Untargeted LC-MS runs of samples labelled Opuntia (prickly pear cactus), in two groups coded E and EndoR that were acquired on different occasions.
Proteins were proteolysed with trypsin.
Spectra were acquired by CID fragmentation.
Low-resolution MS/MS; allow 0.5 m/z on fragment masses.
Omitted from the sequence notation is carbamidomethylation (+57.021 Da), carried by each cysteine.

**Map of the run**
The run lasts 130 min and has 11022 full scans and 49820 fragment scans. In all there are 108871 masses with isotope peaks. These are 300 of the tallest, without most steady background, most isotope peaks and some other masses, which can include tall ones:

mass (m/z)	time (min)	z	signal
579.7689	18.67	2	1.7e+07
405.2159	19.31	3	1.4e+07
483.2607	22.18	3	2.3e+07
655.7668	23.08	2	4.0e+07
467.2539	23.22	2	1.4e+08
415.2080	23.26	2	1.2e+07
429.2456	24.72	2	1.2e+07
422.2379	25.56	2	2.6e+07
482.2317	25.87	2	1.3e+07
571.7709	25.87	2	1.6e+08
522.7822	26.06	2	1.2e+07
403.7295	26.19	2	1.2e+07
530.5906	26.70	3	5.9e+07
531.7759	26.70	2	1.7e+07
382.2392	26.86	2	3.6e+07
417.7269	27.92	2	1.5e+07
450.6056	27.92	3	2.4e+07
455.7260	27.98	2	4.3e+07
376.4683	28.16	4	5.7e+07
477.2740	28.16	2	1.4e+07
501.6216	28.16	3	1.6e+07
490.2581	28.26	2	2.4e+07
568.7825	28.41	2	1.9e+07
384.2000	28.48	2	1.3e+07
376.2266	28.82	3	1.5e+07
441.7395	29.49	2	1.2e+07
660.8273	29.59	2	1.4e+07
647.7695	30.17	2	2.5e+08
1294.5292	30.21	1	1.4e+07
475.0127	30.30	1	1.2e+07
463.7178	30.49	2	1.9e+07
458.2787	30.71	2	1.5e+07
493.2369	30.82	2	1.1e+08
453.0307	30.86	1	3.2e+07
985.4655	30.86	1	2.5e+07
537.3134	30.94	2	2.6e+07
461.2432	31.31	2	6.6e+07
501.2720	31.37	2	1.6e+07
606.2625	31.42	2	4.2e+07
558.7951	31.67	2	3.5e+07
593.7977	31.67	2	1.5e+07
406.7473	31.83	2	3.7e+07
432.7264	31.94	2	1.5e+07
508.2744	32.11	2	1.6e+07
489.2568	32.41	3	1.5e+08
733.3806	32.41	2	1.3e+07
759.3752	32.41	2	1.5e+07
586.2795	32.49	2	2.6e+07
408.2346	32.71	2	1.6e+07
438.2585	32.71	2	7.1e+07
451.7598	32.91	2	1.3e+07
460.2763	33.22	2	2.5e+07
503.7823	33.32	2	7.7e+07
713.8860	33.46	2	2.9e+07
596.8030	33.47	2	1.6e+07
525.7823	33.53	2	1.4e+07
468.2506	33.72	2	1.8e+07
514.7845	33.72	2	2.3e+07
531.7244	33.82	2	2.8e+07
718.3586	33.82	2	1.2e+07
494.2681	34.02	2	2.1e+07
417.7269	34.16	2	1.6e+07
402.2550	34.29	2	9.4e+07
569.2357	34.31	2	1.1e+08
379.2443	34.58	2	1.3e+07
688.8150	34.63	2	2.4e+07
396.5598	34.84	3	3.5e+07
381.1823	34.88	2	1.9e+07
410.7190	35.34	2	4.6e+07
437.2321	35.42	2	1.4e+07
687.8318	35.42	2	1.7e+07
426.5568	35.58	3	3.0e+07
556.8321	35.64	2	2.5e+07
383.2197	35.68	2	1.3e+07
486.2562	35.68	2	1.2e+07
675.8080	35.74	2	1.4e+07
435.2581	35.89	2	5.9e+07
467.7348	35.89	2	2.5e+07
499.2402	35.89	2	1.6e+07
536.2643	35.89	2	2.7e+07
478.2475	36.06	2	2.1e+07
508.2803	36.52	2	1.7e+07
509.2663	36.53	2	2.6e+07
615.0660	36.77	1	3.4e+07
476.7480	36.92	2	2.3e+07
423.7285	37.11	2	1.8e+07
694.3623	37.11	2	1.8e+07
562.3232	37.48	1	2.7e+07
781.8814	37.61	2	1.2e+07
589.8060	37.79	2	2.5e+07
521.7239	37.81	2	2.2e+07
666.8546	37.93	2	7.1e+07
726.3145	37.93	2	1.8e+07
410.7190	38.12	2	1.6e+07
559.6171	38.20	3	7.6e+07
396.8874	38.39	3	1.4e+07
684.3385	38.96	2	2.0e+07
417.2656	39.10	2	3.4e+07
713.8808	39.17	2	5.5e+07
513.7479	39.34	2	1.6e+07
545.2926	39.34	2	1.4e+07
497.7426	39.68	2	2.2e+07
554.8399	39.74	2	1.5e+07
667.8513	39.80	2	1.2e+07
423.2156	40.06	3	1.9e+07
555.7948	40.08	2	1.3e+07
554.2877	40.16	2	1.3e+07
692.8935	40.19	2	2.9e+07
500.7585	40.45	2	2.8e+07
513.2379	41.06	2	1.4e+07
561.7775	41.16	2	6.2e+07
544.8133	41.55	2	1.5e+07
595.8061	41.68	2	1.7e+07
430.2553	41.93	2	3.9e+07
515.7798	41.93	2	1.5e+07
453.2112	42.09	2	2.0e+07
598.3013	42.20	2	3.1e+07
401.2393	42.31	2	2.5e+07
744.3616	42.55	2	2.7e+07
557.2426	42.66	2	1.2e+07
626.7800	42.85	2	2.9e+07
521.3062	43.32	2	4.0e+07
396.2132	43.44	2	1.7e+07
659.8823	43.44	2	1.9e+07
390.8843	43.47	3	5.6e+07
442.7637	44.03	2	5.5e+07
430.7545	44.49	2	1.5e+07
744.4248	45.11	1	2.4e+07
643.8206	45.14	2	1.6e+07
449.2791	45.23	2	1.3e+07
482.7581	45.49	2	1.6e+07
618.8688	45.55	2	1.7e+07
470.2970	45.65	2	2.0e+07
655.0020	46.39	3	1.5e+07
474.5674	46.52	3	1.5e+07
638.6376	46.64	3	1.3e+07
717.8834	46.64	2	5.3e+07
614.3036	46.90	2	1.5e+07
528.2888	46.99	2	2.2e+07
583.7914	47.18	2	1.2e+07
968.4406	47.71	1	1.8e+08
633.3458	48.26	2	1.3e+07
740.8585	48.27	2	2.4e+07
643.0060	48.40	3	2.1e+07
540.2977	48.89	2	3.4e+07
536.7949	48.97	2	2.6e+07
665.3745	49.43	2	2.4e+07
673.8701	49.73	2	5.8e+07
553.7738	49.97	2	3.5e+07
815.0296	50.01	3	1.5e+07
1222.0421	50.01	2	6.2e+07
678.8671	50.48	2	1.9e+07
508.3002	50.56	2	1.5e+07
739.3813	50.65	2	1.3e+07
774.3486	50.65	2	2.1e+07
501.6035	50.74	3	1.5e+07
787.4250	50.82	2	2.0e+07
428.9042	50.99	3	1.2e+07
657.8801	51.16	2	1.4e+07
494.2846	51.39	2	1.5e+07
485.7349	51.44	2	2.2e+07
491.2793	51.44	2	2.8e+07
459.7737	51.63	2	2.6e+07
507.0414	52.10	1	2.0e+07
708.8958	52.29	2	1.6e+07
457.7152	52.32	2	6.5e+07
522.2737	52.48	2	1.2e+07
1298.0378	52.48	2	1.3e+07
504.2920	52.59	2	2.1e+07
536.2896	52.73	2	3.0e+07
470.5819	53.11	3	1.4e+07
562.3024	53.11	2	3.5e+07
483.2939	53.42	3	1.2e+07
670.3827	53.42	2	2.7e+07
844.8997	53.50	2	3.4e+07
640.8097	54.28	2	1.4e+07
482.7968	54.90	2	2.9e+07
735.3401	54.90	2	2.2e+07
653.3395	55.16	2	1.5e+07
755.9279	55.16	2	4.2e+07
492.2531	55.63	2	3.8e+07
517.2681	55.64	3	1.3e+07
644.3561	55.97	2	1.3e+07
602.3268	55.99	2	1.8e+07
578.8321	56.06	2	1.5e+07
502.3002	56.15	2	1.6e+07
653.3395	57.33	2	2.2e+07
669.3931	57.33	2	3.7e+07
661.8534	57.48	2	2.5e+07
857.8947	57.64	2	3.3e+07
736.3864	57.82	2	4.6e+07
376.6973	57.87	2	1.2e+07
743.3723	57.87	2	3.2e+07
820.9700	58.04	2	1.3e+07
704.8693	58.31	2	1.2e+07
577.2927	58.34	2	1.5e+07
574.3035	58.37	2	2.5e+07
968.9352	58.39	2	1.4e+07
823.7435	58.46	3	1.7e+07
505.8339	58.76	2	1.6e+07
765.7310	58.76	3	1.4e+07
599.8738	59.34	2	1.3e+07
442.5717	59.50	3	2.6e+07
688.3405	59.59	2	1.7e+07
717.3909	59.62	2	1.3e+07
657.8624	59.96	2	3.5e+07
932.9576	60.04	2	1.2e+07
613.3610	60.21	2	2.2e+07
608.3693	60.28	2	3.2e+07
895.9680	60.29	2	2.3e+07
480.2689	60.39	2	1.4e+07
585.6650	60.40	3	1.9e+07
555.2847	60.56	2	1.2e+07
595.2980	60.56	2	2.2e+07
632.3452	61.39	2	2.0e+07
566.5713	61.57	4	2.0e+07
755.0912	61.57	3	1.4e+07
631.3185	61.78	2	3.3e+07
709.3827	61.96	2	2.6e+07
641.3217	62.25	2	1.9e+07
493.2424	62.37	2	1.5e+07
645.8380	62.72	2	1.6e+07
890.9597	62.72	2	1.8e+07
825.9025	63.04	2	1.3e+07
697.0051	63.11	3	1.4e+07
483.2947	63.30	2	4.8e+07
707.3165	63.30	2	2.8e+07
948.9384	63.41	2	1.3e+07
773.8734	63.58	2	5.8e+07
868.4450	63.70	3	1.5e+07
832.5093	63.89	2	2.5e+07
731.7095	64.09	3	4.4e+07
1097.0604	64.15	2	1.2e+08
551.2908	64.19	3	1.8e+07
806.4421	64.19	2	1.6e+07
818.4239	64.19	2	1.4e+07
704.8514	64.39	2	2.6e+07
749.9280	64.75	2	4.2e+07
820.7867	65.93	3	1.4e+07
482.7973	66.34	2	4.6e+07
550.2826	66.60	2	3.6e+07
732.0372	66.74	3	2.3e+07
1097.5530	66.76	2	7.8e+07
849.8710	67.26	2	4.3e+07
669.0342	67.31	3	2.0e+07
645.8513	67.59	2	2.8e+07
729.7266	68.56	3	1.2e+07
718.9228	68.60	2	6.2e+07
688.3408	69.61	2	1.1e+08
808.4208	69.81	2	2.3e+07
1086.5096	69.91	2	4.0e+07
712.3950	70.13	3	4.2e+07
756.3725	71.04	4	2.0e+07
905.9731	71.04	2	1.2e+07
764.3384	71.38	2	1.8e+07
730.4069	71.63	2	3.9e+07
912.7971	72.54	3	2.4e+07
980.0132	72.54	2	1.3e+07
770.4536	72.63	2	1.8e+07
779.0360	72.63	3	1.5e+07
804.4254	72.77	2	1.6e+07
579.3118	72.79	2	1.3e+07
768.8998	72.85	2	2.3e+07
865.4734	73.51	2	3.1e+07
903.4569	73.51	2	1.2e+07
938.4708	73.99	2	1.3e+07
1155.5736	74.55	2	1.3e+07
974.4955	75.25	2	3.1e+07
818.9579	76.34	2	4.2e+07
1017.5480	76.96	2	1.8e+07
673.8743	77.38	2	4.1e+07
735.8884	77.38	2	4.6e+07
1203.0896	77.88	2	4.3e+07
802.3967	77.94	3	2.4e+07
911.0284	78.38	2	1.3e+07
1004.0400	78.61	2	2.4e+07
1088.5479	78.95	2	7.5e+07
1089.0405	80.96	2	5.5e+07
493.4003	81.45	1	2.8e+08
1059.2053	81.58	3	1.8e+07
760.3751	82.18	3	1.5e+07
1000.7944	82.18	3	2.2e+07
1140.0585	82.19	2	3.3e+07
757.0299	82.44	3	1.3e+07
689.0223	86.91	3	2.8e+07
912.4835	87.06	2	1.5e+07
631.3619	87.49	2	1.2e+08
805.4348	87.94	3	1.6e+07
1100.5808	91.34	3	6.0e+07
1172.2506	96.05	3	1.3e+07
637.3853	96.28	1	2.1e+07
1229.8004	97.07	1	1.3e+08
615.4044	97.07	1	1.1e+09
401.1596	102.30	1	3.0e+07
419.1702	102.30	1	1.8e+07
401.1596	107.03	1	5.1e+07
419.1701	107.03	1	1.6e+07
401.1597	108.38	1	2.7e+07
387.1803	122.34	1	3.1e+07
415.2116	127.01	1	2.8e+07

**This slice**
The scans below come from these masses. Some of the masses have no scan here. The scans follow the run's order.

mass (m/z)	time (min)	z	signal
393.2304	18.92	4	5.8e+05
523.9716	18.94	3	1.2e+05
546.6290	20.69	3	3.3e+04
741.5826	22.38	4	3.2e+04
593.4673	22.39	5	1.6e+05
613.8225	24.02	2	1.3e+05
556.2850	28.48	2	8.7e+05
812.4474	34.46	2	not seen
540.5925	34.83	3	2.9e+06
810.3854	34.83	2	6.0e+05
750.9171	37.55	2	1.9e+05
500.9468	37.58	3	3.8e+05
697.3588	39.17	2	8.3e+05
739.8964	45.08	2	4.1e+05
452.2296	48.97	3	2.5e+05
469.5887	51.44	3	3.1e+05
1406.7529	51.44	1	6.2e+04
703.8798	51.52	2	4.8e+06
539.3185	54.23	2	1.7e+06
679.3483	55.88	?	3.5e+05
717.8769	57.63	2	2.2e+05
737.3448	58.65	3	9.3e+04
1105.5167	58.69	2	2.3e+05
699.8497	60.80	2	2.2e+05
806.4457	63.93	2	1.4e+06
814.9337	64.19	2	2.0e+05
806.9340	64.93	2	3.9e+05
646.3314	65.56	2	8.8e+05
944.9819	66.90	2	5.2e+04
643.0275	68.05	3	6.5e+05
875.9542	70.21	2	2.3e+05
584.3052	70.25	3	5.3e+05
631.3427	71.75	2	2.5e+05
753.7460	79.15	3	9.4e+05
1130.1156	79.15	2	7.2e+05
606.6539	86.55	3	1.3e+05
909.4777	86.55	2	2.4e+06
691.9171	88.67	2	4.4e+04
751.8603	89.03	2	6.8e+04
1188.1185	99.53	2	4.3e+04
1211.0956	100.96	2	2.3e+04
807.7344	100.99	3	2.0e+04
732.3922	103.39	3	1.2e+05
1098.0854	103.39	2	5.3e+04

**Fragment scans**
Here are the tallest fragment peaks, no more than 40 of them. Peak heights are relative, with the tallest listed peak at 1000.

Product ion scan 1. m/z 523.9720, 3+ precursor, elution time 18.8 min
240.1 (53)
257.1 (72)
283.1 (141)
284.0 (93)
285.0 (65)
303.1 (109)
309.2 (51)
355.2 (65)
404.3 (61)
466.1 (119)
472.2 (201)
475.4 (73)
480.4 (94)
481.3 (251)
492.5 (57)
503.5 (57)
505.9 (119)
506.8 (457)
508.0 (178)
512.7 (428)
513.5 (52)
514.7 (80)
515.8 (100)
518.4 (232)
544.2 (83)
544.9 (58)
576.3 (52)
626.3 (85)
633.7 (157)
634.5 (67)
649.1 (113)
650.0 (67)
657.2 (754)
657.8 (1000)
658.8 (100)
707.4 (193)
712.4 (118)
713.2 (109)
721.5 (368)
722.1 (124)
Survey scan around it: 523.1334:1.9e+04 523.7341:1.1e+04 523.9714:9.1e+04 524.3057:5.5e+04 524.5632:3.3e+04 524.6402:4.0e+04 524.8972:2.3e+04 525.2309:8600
Peptide candidates: {"KKPEKPVNPLYEK": "very strong"}
Marked peaks:
240.1	b2-NH3
257.1	b2
404.3	b7++
480.4	y8++
544.2	y9++
657.8	y11++
712.4	b12++ or y12-H2O++
721.5	y12++

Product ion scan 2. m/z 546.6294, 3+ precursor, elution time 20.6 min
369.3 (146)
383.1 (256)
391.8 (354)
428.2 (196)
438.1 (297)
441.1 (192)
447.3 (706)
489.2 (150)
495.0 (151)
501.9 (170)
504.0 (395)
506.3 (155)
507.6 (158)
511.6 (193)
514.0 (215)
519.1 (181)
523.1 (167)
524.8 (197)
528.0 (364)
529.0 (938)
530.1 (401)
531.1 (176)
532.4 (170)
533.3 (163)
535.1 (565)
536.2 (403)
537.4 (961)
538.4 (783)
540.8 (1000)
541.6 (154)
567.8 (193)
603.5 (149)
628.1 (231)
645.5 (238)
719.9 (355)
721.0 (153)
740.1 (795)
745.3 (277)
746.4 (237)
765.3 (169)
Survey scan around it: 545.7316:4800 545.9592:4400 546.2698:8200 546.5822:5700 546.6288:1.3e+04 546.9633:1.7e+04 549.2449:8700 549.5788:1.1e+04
Peptide candidates: {"RAEALSHQLQATQGK": "very strong"}
Marked peaks:
383.1	b7++
428.2	b4 or y8-H2O++
447.3	b8++
504.0	y5 or b9++
523.1	b5-H2O
567.8	b10++
603.5	b11++
628.1	b6
745.3	y7
765.3	b7

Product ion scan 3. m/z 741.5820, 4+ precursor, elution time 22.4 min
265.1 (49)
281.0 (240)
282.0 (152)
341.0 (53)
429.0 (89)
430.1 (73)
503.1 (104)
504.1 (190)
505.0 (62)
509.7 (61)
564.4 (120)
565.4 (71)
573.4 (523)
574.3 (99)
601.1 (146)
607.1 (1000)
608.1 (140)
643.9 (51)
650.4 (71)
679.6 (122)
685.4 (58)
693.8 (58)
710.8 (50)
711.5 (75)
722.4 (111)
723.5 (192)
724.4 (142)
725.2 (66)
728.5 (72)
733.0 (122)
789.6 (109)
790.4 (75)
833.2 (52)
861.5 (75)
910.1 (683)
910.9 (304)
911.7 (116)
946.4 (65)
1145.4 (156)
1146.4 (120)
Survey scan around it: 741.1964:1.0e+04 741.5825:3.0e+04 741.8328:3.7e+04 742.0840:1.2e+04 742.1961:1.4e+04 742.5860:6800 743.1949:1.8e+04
Peptide candidates: {"KNEHEYDTQPGSGYGGRPQEYGSGHGR": "strong"}
Marked peaks:
564.4	b9-H2O++
573.4	b9++
601.1	y18-H2O+++
607.1	y18+++
650.4	b11++
679.6	y13++
693.8	b12++
722.4	b13++
789.6	y15++
833.2	y16++
910.1	y18++
1145.4	b9
1146.4	b9 13C

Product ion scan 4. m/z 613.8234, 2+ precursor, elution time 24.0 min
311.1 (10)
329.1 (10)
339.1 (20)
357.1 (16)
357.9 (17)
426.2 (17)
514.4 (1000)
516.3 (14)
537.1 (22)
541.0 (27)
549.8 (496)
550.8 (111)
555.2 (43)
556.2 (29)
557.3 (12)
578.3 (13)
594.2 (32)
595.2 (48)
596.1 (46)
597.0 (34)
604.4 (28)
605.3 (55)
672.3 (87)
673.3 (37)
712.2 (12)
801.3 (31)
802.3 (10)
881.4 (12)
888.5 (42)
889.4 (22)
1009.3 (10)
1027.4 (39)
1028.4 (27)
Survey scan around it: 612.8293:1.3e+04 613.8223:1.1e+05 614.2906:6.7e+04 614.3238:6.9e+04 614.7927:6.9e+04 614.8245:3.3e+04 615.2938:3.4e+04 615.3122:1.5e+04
Peptide candidates: {"GAPLSEGPTAQAK": "very strong"}
Marked peaks:
339.1	b4
537.1	b6-H2O
549.8	y11++
555.2	b6
594.2	b7-H2O
595.2	b7-NH3
672.3	y7
673.3	y7 13C
801.3	y8
802.3	y8 13C
888.5	y9
889.4	y9 13C

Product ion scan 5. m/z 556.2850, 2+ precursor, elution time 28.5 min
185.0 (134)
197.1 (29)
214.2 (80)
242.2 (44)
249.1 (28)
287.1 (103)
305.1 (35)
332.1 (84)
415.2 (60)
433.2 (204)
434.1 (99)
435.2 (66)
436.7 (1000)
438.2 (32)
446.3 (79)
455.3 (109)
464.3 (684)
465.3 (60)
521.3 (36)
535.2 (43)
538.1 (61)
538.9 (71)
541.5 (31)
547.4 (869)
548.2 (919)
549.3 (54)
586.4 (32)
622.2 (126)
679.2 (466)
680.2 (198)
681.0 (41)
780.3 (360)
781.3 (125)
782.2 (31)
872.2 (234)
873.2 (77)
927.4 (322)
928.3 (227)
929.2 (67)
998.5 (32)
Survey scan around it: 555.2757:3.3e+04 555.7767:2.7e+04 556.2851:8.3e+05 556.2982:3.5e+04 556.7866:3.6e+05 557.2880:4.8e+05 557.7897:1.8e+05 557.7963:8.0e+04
Peptide candidates: {"LAFTGSTETGK": "strong", "IAFTGSTETGK": "very weak"}
Marked peaks (first sequence):
185.0	b2
287.1	y3-H2O
305.1	y3
332.1	b3
415.2	b4-H2O
433.2	b4
455.3	y9-H2O++
464.3	y9++
535.2	y5
547.4	parent-H2O++
548.2	parent-NH3++
622.2	y6
679.2	y7
680.2	y7 13C
780.3	y8
781.3	y8 13C
927.4	y9
928.3	y9 13C
998.5	y10

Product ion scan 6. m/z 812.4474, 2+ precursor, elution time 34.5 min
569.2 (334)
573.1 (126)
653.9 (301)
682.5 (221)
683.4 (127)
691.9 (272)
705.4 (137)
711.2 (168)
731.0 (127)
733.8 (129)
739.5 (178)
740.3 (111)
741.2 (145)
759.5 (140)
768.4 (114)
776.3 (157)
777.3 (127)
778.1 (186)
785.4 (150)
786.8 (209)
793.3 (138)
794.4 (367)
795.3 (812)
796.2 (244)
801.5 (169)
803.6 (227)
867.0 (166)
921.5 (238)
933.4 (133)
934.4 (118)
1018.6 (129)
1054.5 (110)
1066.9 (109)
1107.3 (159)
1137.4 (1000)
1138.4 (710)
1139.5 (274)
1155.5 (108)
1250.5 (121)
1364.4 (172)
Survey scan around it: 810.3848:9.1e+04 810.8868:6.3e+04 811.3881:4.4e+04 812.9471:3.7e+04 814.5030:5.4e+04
Peptide candidates: {"IKEVSHEWQLINK": "strong"}
Marked peaks:
569.2	b9++ or y9-H2O++
691.9	y11++
801.5	y6
803.6	parent-H2O++
1137.4	b9
1138.4	b9 13C
1250.5	b10

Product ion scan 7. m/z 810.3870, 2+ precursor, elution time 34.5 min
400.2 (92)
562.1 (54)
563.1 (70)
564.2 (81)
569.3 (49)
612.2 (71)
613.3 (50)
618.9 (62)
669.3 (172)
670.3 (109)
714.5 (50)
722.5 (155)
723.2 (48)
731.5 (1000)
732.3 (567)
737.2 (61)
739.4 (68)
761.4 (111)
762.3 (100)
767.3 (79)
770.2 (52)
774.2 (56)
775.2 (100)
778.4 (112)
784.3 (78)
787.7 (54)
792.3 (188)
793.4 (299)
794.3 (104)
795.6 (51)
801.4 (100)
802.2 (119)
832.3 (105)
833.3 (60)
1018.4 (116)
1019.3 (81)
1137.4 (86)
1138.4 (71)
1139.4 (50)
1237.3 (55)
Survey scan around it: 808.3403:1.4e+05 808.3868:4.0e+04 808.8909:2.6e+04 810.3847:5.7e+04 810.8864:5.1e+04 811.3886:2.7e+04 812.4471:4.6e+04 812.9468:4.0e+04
Peptide candidates: {"SAPQSMWYGPDRPK": "very strong"}
Marked peaks:
400.2	y3
612.2	y5
618.9	y10++
669.3	y6
731.5	y12++
770.2	b7-H2O
801.4	parent-H2O++
802.2	parent-NH3++
832.3	y7
833.3	y7 13C
1018.4	y8
1019.3	y8 13C

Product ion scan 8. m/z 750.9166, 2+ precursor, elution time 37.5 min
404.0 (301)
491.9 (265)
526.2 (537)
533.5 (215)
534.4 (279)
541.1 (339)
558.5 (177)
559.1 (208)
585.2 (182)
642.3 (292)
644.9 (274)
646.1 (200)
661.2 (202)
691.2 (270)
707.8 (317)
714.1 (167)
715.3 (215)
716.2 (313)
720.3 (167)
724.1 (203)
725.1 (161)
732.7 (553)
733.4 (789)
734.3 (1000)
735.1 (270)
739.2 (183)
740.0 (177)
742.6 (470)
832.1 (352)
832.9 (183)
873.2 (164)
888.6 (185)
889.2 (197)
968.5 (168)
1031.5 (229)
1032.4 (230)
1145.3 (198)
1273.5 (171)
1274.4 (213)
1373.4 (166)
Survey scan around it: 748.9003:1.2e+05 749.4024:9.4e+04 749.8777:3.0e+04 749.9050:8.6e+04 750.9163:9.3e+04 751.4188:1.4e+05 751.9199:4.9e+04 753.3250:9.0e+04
Peptide candidates: {"KVEIEQLQETVGK": "strong"}
Marked peaks:
404.0	y4
533.5	y5
661.2	y6
968.5	b8
1031.5	y9
1273.5	y11

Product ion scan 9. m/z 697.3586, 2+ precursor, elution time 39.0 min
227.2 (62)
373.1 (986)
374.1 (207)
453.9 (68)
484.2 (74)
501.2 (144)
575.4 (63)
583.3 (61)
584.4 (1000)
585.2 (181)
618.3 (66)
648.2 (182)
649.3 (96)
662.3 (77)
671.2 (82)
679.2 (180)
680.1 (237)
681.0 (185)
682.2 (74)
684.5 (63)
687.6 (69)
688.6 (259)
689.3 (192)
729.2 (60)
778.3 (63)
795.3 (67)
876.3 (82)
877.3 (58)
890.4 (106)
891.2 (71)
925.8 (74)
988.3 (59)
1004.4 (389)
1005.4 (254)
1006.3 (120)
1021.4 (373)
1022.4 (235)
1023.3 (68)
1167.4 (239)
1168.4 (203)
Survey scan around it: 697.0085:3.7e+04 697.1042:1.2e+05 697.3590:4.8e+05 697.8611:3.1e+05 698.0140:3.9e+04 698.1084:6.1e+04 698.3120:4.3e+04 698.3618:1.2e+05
Peptide candidates: {"LIYNNQFQPEK": "very strong"}
Marked peaks:
227.2	b2
373.1	y3
374.1	y3 13C
484.2	y4-NH3
501.2	y4
575.4	y9-H2O++
584.4	y9++
618.3	b5
648.2	y5
649.3	y5 13C
688.6	parent-H2O++
689.3	parent-NH3++
729.2	b6-NH3
876.3	b7-NH3
877.3	b7-NH3 13C
890.4	y7
891.2	y7 13C
1004.4	y8
1005.4	y8 13C
1021.4	b8
1022.4	b8 13C
1167.4	y9
1168.4	y9 13C

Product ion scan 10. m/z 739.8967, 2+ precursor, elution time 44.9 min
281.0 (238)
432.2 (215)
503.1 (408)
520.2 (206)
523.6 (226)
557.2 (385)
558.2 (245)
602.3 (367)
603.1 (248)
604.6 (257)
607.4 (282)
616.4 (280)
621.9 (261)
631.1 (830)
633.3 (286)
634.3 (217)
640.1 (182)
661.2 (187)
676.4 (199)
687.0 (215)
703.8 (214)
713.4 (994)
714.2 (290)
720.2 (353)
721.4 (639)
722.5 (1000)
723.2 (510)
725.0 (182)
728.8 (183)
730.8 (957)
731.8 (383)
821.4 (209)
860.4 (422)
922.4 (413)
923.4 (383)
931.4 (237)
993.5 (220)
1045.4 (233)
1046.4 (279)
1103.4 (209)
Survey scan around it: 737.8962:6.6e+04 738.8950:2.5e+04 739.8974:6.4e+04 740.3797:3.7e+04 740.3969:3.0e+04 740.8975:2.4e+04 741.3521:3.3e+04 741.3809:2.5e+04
Peptide candidates: {"FAGPLATTSLSTNAK": "very strong"}
Marked peaks:
503.1	y5-NH3
520.2	y5
557.2	b6
602.3	y12++
631.1	y13++
633.3	y6
720.2	y7
730.8	parent-H2O++
821.4	y8
922.4	y9
931.4	a10
993.5	y10
1046.4	b11

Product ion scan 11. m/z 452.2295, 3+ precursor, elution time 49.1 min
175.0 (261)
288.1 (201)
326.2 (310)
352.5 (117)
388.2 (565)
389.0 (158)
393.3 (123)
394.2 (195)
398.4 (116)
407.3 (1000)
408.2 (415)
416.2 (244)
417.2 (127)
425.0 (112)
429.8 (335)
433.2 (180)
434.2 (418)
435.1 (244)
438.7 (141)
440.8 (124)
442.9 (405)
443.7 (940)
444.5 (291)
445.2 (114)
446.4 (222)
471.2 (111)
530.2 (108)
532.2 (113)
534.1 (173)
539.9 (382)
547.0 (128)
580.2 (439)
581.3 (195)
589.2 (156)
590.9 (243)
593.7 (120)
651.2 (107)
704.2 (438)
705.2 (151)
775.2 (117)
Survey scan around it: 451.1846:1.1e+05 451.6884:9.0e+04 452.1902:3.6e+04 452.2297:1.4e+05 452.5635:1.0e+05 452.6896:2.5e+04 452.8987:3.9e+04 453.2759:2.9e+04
Peptide candidates: {"RFDLGDAEYLR": "moderate"}
Marked peaks:
175.0	y1
288.1	y2
326.2	y5++
352.5	b6++
388.2	b7++
433.2	y3-H2O
434.2	y3-NH3
443.7	b8-H2O++
446.4	parent-H2O+++
532.2	b4
534.1	b9++
580.2	y4
581.3	y4 13C
589.2	b5
590.9	b10++ or y10-H2O++
651.2	y5
704.2	b6
705.2	b6 13C
775.2	b7

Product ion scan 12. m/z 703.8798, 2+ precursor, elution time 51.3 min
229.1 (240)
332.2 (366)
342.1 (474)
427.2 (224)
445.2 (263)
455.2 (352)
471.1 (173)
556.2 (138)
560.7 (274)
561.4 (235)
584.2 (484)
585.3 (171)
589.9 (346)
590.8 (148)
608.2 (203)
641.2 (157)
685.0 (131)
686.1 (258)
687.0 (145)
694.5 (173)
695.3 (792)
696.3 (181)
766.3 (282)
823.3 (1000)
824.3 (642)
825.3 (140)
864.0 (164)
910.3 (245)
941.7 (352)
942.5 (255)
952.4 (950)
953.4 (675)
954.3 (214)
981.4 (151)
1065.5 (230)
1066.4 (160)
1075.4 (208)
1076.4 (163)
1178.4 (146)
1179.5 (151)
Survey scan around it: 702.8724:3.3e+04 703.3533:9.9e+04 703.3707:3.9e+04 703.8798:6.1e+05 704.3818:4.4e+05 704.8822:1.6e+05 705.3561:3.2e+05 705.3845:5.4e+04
Peptide candidates: {"VELIEGASYLGQK": "very strong"}
Marked peaks:
229.1	b2
332.2	y3
342.1	b3
427.2	a4 or y4-H2O
445.2	y4
455.2	b4
556.2	a5
584.2	b5
585.3	b5 13C
589.9	y11++
608.2	y5
641.2	b6
766.3	y7
823.3	y8
824.3	y8 13C
952.4	y9
953.4	y9 13C
1065.5	y10
1066.4	y10 13C
1075.4	b10
1076.4	b10 13C

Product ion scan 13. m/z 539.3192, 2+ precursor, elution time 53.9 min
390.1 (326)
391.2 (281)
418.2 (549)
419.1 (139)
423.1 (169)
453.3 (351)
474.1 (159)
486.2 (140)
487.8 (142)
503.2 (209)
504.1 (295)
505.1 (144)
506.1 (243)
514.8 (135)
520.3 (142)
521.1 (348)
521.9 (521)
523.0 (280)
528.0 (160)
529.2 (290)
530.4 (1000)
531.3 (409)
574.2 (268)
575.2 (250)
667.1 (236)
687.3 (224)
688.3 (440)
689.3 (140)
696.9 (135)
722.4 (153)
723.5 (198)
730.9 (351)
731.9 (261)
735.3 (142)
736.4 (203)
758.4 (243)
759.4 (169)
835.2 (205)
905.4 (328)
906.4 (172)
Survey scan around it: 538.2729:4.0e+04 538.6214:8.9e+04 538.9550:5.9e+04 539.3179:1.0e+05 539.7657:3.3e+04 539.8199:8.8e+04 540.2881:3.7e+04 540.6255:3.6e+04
Peptide candidates: {"TAFALALGVSK": "very strong"}
Marked peaks:
390.1	y4
453.3	y9++
486.2	b5-H2O or y5-NH3
503.2	y5
504.1	b5
530.4	parent-H2O++
574.2	y6
687.3	y7
688.3	b7
689.3	b7 13C
758.4	y8
905.4	y9
906.4	y9 13C

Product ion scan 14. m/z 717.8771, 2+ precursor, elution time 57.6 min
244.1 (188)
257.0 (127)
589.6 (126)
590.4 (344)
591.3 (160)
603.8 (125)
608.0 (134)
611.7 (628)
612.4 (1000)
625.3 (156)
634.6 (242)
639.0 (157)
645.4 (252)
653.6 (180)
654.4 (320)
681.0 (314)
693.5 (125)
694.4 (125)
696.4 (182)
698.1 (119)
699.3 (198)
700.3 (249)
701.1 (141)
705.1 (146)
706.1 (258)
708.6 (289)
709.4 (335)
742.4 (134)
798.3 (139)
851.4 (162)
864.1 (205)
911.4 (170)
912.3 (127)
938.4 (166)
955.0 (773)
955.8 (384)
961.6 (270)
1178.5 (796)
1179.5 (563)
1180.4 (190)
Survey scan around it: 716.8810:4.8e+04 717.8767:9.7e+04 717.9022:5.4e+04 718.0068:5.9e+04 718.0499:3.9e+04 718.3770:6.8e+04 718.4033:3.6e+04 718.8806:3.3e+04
Peptide candidates: {"GAQPTETVYDILK": "strong"}
Marked peaks:
257.0	b3
851.4	y7
1178.5	y10
1179.5	y10 13C

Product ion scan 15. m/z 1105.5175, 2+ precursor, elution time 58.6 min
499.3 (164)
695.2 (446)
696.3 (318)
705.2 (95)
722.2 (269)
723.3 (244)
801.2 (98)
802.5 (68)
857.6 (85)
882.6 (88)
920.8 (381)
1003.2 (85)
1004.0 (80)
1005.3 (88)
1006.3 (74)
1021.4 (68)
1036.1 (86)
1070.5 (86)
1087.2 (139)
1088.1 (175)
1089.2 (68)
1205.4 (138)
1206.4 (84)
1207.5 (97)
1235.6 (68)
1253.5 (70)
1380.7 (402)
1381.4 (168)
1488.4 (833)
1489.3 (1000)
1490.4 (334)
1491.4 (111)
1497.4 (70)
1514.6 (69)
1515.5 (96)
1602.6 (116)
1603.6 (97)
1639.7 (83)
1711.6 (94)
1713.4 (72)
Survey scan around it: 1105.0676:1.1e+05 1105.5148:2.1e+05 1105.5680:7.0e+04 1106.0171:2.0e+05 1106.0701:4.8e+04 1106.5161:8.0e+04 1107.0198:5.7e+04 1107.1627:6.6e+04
Peptide candidates: {"APIAQQLPGESDSDFADFSSK": "strong"}
Marked peaks:
705.2	b7-NH3
722.2	b7
801.2	y7
1003.2	y9
1005.3	b10
1021.4	y19++
1205.4	y11
1206.4	y11 13C
1207.5	b12
1488.4	y14
1711.6	y16-H2O

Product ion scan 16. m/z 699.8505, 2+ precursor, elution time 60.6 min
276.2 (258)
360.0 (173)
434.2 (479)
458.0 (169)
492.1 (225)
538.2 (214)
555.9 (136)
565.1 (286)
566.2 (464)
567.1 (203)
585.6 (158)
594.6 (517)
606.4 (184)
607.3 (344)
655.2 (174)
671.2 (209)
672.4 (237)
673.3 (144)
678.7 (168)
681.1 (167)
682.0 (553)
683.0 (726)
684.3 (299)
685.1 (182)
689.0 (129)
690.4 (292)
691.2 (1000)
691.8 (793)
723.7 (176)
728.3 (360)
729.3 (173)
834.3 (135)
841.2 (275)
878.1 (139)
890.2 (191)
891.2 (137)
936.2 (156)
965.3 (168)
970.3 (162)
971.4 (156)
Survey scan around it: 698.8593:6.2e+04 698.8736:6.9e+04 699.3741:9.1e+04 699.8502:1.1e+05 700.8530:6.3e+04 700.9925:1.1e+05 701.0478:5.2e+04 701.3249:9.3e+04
Peptide candidates: {"VSLEELYMGTTR": "very strong"}
Marked peaks:
276.2	y2
434.2	y4
565.1	y5
671.2	b6
691.2	parent-H2O++
691.8	parent-NH3++
728.3	y6
729.3	y6 13C
834.3	b7
841.2	y7
965.3	b8
970.3	y8

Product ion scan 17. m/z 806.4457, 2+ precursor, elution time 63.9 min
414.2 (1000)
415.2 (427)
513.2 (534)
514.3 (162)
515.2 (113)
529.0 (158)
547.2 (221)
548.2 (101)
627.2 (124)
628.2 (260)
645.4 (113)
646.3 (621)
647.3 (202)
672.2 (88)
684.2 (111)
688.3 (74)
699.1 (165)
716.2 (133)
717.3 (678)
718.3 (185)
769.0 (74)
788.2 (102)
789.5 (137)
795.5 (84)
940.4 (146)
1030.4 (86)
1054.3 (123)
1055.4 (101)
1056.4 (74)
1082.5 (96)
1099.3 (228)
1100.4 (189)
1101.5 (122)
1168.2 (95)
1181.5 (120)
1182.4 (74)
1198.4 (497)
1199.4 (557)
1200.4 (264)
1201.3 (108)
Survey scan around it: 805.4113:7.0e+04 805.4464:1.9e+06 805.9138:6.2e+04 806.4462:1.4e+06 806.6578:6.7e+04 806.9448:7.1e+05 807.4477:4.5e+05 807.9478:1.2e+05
Peptide candidates: {"MVDVLNEQGIVPGIK": "strong"}
Marked peaks:
414.2	y4
513.2	y5
514.3	y5 13C
672.2	b6
940.4	y9
1099.3	b10
1100.4	b10 13C
1181.5	b11-NH3
1182.4	b11-NH3 13C
1198.4	b11

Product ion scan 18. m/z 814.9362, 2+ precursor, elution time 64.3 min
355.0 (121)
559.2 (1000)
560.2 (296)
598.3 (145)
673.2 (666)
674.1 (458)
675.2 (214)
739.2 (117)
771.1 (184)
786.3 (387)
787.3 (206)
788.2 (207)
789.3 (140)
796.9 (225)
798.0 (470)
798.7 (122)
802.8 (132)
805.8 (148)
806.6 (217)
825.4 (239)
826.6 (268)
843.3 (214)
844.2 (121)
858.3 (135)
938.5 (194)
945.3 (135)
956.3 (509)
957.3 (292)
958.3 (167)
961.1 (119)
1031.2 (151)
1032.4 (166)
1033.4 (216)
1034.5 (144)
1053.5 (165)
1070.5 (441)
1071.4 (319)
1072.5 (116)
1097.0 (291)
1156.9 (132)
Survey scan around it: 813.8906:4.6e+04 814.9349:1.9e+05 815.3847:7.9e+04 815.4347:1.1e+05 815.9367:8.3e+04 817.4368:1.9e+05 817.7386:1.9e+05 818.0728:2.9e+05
Peptide candidates: {"ASALAALSSALNPSAER": "strong"}
Marked peaks:
559.2	y5
560.2	y5 13C
598.3	b7
673.2	y6
786.3	y7
787.3	y7 13C
805.8	parent-H2O++
825.4	b10-H2O
843.3	b10
844.2	b10 13C
938.5	b11-H2O
956.3	b11
957.3	b11 13C
1053.5	b12-NH3
1070.5	b12
1071.4	b12 13C

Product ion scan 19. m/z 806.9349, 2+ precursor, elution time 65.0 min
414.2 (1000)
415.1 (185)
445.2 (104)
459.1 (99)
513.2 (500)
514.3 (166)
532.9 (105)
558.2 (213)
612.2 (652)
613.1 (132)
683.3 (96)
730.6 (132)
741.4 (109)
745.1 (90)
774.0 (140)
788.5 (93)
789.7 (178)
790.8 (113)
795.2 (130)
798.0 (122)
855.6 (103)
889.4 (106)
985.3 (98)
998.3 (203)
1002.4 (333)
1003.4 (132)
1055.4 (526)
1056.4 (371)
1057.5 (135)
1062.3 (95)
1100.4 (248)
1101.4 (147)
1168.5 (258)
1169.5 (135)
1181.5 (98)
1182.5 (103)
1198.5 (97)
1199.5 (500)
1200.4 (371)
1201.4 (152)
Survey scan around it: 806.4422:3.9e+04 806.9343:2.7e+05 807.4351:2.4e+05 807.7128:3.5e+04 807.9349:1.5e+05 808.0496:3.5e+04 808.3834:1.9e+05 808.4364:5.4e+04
Peptide candidates: {"MVDVLN[Deamidated]EQGIVPGIK": "weak", "MVDVLNEQ[Deamidated]GIVPGIK": "very weak"}
Marked peaks (first sequence):
414.2	y4
415.1	y4 13C
445.2	b4
513.2	y5
514.3	y5 13C
558.2	b5
683.3	y7
741.4	y14++
798.0	parent-H2O++
1055.4	y10
1056.4	y10 13C
1100.4	b10
1101.4	b10 13C
1168.5	y11
1169.5	y11 13C
1181.5	b11-H2O
1182.5	b11-NH3
1199.5	b11
1200.4	b11 13C

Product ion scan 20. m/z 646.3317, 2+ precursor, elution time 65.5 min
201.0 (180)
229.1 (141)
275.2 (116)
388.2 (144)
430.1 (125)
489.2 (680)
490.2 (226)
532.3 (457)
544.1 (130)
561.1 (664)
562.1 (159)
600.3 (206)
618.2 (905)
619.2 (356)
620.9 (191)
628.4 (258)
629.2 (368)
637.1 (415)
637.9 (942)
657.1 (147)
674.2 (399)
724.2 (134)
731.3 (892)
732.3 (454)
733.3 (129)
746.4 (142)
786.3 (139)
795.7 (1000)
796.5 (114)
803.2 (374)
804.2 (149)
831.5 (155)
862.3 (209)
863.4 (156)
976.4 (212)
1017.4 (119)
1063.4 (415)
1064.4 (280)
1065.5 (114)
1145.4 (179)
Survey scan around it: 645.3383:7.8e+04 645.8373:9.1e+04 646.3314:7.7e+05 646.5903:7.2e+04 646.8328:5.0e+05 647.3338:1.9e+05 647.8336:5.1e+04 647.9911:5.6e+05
Peptide candidates: {"DLSNMIETLQK": "very strong"}
Marked peaks:
201.0	a2
229.1	b2
275.2	y2
388.2	y3
430.1	b4
489.2	y4
490.2	y4 13C
532.3	y9++
544.1	b5-NH3
561.1	b5
562.1	b5 13C
618.2	y5
619.2	y5 13C
637.1	parent-H2O++
657.1	b6-NH3
674.2	b6
731.3	y6
732.3	y6 13C
786.3	b7-NH3
803.2	b7
804.2	b7 13C
862.3	y7
976.4	y8
1017.4	b9
1063.4	y9
1064.4	y9 13C
1145.4	b10

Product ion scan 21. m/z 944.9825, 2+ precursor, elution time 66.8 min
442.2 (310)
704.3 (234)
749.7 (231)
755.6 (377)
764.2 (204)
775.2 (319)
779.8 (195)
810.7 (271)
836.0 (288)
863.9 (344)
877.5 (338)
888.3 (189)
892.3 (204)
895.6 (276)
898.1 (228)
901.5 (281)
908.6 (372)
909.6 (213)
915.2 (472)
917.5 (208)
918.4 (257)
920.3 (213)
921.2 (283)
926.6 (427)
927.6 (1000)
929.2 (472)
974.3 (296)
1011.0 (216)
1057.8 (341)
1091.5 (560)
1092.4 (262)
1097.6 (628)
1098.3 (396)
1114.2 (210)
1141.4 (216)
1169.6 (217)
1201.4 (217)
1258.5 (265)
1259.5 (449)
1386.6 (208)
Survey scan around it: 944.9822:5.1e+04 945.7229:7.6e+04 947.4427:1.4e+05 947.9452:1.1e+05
Peptide candidates: {"FAGQVQGPESIAFDPLGR": "strong"}
Marked peaks:
442.2	y4
704.3	y6
775.2	y7
836.0	y16++
888.3	y8
1201.4	y11
1258.5	y12
1386.6	y13

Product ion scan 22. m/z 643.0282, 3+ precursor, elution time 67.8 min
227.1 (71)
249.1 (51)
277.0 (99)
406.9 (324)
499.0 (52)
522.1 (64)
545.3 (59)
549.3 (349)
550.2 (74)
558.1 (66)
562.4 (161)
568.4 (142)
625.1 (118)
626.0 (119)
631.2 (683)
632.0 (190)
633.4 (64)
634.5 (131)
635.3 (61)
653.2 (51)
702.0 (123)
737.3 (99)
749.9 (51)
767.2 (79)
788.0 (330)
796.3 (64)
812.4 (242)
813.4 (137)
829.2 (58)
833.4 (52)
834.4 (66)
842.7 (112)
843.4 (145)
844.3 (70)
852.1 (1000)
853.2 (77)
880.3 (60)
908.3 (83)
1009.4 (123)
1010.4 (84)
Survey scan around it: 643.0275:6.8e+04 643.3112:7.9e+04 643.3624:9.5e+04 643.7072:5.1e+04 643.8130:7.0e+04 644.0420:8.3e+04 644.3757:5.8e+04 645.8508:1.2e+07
Peptide candidates: no reliable match

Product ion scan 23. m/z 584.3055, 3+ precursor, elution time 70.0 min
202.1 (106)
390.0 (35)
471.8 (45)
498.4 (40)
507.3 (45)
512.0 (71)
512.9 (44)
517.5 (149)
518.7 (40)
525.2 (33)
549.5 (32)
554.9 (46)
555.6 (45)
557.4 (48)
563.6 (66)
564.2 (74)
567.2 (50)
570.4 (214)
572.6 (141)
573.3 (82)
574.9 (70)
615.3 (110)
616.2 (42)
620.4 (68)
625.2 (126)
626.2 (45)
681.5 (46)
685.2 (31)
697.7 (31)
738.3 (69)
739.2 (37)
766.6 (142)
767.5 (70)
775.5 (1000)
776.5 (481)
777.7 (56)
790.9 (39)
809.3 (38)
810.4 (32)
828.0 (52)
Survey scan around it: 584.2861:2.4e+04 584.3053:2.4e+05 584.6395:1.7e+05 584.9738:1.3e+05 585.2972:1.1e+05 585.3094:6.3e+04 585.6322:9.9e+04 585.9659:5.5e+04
Peptide candidates: {"SNPDKLWTALLDSYK": "strong"}
Marked peaks:
202.1	b2
471.8	b8++
507.3	b9++
512.0	y4
517.5	y13+++
525.2	b5-NH3
620.4	b11++
625.2	y5
626.2	y5 13C
738.3	y6
739.2	y6 13C
766.6	y13-H2O++
775.5	y13++
809.3	y7

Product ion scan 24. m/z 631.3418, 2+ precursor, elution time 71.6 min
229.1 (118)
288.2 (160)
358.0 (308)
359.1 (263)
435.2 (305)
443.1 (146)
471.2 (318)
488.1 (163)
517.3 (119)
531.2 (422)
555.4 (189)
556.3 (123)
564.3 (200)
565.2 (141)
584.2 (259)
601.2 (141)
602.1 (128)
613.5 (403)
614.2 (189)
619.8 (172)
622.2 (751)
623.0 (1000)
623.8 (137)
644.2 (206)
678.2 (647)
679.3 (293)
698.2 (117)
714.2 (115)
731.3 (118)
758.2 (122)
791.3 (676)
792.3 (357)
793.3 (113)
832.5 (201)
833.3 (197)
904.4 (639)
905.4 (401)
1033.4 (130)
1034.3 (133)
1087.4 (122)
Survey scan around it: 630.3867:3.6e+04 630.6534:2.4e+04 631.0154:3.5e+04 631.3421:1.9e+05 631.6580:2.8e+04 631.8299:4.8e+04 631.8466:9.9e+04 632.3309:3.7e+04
Peptide candidates: {"IDEILNEFLR": "very strong"}
Marked peaks:
229.1	b2
288.2	y2
358.0	b3
435.2	y3
443.1	a4
471.2	b4
517.3	y8++
564.3	y4
584.2	b5
622.2	parent-H2O++
678.2	y5
679.3	y5 13C
698.2	b6
791.3	y6
792.3	y6 13C
904.4	y7
905.4	y7 13C
1033.4	y8
1087.4	b9

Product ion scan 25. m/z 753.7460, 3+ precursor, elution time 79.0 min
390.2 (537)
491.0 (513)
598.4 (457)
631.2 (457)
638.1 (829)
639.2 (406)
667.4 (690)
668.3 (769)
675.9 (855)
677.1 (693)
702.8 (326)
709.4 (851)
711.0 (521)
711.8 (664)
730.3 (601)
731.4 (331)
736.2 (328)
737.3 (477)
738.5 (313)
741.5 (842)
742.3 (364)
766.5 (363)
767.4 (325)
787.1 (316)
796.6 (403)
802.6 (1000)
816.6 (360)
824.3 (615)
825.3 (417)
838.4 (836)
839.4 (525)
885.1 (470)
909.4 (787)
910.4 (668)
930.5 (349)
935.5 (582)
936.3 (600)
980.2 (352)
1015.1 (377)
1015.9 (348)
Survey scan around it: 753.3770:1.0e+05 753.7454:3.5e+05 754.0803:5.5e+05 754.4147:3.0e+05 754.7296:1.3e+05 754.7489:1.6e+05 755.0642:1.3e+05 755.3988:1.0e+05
Peptide candidates: {"LVVGDIAGLAPGTGTLSVFTNEK": "strong"}
Marked peaks:
390.2	y3
491.0	y4
638.1	y5
639.2	y5 13C
668.3	b7
675.9	y13++
737.3	y6
796.6	y16++
824.3	y7
825.3	y7 13C
838.4	b9
839.4	b9 13C
885.1	b19++
909.4	b10
935.5	b20++

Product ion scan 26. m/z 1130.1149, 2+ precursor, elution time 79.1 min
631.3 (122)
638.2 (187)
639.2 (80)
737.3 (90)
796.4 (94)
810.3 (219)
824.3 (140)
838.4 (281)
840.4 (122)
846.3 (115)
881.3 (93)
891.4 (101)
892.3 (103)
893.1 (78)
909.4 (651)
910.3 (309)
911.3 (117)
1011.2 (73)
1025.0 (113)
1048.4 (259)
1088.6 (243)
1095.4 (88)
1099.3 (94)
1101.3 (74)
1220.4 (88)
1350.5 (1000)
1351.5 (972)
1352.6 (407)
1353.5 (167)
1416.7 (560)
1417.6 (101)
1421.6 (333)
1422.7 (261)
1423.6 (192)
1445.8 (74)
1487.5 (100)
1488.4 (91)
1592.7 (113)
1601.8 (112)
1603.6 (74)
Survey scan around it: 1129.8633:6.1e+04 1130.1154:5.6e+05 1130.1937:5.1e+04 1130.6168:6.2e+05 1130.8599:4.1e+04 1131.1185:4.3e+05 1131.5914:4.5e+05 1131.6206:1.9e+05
The same neutral mass as scan 25, in a different charge state and at about the same time. Recurring here: that scan's b9, b10, y5, y6, y7 and y16++.
Peptide candidates: {"LVVGDIAGLAPGTGTLSVFTNEK": "strong"}
Marked peaks:
638.2	y5
639.2	y5 13C
737.3	y6
796.4	y16++
810.3	a9
824.3	y7
838.4	b9
891.4	b10-H2O
909.4	b10
910.3	b10 13C
1095.4	y10
1350.5	y13
1351.5	y13 13C
1421.6	y14
1422.7	y14 13C

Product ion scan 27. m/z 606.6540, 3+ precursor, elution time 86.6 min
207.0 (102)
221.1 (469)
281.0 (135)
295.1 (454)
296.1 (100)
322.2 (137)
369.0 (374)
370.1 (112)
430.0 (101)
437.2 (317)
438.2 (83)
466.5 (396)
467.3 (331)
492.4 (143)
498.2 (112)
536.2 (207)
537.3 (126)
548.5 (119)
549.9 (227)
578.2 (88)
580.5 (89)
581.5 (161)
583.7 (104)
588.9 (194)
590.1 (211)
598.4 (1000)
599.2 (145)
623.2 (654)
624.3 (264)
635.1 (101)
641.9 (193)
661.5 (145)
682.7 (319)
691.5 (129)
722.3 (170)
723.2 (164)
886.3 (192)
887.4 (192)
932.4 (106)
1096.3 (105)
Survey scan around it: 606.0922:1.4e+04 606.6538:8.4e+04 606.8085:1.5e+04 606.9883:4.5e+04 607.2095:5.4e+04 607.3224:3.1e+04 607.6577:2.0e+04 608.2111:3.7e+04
Peptide candidates: {"GILEVCDVPLVSVDFR": "strong"}
Marked peaks:
322.2	y2
437.2	y3
438.2	y3 13C
466.5	y8++
492.4	b9++
536.2	y4
598.4	b11++
623.2	y5
624.3	y5 13C
641.9	b12++
691.5	b13++
722.3	y6
886.3	b8
932.4	y8

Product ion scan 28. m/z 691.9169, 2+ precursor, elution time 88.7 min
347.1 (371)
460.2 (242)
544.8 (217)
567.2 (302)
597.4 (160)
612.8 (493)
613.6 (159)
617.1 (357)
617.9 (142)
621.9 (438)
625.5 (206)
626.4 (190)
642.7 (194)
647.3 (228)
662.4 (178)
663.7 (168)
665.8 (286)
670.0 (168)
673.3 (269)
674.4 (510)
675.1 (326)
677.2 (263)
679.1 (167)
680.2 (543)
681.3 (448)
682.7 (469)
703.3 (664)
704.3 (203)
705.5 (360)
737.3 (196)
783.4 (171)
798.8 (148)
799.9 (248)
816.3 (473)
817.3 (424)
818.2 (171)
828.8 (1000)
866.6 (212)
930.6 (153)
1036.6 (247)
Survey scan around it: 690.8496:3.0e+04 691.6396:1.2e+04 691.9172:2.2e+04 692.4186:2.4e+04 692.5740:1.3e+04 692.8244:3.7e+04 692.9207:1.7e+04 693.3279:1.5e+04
Peptide candidates: {"[Gln->pyro-Glu]-QIATGLLGSVISIK": "strong"}
Marked peaks:
347.1	y3
460.2	y4
567.2	b6
680.2	b7
682.7	parent-H2O++
703.3	y7
704.3	y7 13C
737.3	b8
816.3	y8
1036.6	b11

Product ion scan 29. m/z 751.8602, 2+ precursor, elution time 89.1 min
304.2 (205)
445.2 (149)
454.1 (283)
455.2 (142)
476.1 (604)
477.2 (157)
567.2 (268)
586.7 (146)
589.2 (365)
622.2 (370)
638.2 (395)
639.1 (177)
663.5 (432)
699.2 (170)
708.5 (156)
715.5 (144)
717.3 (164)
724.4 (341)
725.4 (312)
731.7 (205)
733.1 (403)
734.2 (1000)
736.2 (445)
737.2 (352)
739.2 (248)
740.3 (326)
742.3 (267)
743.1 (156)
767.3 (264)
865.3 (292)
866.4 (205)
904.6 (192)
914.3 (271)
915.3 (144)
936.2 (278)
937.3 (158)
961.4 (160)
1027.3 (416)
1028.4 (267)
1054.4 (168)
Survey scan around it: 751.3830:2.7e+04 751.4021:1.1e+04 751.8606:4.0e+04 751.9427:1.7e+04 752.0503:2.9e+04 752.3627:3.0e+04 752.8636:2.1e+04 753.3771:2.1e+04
Peptide candidates: {"[Gln->pyro-Glu]-QLNDLAEFLGDER": "very strong"}
Marked peaks:
304.2	y2
454.1	b4
476.1	y4
477.2	y4 13C
567.2	b5
589.2	y5
638.2	b6
639.1	b6 13C
736.2	y6
767.3	b7
865.3	y7
866.4	y7 13C
914.3	b8
915.3	b8 13C
936.2	y8
937.3	y8 13C
1027.3	b9
1028.4	b9 13C

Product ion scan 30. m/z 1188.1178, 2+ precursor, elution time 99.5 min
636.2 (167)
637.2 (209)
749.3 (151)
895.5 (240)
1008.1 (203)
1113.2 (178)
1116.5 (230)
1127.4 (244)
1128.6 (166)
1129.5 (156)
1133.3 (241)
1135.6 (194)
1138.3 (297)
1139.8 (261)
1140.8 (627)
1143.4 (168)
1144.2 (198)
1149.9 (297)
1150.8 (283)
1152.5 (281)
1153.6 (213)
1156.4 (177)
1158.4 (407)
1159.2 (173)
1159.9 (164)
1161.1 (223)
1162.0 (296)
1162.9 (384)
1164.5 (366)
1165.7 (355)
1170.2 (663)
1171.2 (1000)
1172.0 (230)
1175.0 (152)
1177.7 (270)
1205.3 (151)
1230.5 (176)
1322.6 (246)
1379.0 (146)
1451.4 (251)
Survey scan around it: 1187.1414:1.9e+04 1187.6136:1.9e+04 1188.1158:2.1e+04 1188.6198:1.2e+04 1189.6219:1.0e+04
Peptide candidates: not identified

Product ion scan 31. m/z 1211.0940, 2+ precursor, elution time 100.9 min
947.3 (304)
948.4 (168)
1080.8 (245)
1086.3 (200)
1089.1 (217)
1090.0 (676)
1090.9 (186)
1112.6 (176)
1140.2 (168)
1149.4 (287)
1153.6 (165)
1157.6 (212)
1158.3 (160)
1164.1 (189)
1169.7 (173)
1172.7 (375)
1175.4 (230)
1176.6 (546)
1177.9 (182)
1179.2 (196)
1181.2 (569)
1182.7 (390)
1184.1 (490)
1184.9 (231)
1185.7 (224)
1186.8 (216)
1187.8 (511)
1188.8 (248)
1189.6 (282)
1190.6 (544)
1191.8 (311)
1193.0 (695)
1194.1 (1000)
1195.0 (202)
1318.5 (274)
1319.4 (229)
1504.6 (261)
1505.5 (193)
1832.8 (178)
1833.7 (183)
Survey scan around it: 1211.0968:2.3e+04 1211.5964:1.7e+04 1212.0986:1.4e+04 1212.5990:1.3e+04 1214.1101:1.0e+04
Peptide candidates: {"ENPTFSLQSVEEIMQIVEEAK": "strong"}
Marked peaks:
947.3	y8
948.4	y8 13C
1086.3	b10-NH3
1090.0	y19++
1189.6	y10
1318.5	y11
1319.4	y11 13C
1504.6	y13
1505.5	y13 13C
1832.8	y16
1833.7	y16 13C

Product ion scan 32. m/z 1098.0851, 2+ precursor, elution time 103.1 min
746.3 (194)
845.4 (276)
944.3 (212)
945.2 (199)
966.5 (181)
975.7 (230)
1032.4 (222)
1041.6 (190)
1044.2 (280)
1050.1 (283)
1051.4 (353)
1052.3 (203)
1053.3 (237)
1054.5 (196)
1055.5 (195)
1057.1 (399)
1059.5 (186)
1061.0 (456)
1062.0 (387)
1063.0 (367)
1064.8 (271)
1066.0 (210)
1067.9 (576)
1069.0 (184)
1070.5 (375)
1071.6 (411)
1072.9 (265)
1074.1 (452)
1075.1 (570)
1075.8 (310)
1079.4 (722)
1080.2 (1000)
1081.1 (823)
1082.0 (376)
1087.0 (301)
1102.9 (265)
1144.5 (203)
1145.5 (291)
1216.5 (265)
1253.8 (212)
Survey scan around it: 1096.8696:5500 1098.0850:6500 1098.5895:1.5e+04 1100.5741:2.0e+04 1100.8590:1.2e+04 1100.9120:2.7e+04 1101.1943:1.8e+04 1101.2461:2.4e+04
Peptide candidates: {"LLAADSDFFASLVVDAVQSVK": "strong"}
Marked peaks:
746.3	y7
845.4	y8
944.3	y9
1041.6	y20++
1051.4	b10
1052.3	b10 13C
1144.5	y11

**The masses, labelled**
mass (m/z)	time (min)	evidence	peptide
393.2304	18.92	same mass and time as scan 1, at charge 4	KKPEKPVNPLYEK
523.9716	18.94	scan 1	KKPEKPVNPLYEK
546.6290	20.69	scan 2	RAEALSHQLQATQGK
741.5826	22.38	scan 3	KNEHEYDTQPGSGYGGRPQEYGSGHGR
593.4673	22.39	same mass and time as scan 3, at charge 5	KNEHEYDTQPGSGYGGRPQEYGSGHGR
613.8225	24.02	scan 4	GAPLSEGPTAQAK
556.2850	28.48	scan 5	LAFTGSTETGK
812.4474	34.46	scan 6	IKEVSHEWQLINK
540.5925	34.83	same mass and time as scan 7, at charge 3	SAPQSMWYGPDRPK
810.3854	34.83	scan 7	SAPQSMWYGPDRPK
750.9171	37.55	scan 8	KVEIEQLQETVGK
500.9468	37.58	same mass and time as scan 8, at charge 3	KVEIEQLQETVGK
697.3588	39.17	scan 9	LIYNNQFQPEK
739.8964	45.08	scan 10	FAGPLATTSLSTNAK
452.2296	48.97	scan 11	RFDLGDAEYLR (uncertain)
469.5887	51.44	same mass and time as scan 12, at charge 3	VELIEGASYLGQK
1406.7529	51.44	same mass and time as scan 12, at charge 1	VELIEGASYLGQK
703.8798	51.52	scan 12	VELIEGASYLGQK
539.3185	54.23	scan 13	TAFALALGVSK
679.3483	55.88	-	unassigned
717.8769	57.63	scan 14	GAQPTETVYDILK
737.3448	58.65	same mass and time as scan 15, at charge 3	APIAQQLPGESDSDFADFSSK
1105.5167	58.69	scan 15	APIAQQLPGESDSDFADFSSK
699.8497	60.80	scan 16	VSLEELYMGTTR
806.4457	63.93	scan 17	MVDVLNEQGIVPGIK
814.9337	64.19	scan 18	ASALAALSSALNPSAER
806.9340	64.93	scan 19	MVDVLN[Deamidated]EQGIVPGIK (site uncertain)
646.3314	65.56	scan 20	DLSNMIETLQK
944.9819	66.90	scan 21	FAGQVQGPESIAFDPLGR
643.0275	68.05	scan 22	unassigned
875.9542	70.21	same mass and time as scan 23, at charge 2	SNPDKLWTALLDSYK
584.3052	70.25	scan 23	SNPDKLWTALLDSYK
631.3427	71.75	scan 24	IDEILNEFLR
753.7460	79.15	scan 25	LVVGDIAGLAPGTGTLSVFTNEK
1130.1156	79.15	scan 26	LVVGDIAGLAPGTGTLSVFTNEK
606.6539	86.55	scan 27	GILEVCDVPLVSVDFR
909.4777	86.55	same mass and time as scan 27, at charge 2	GILEVCDVPLVSVDFR
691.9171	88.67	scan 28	[Gln->pyro-Glu]-QIATGLLGSVISIK
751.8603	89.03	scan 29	[Gln->pyro-Glu]-QLNDLAEFLGDER
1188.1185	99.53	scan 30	unassigned
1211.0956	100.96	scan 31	ENPTFSLQSVEEIMQIVEEAK
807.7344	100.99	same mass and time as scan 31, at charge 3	ENPTFSLQSVEEIMQIVEEAK
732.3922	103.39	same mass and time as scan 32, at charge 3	LLAADSDFFASLVVDAVQSVK
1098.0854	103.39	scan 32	LLAADSDFFASLVVDAVQSVK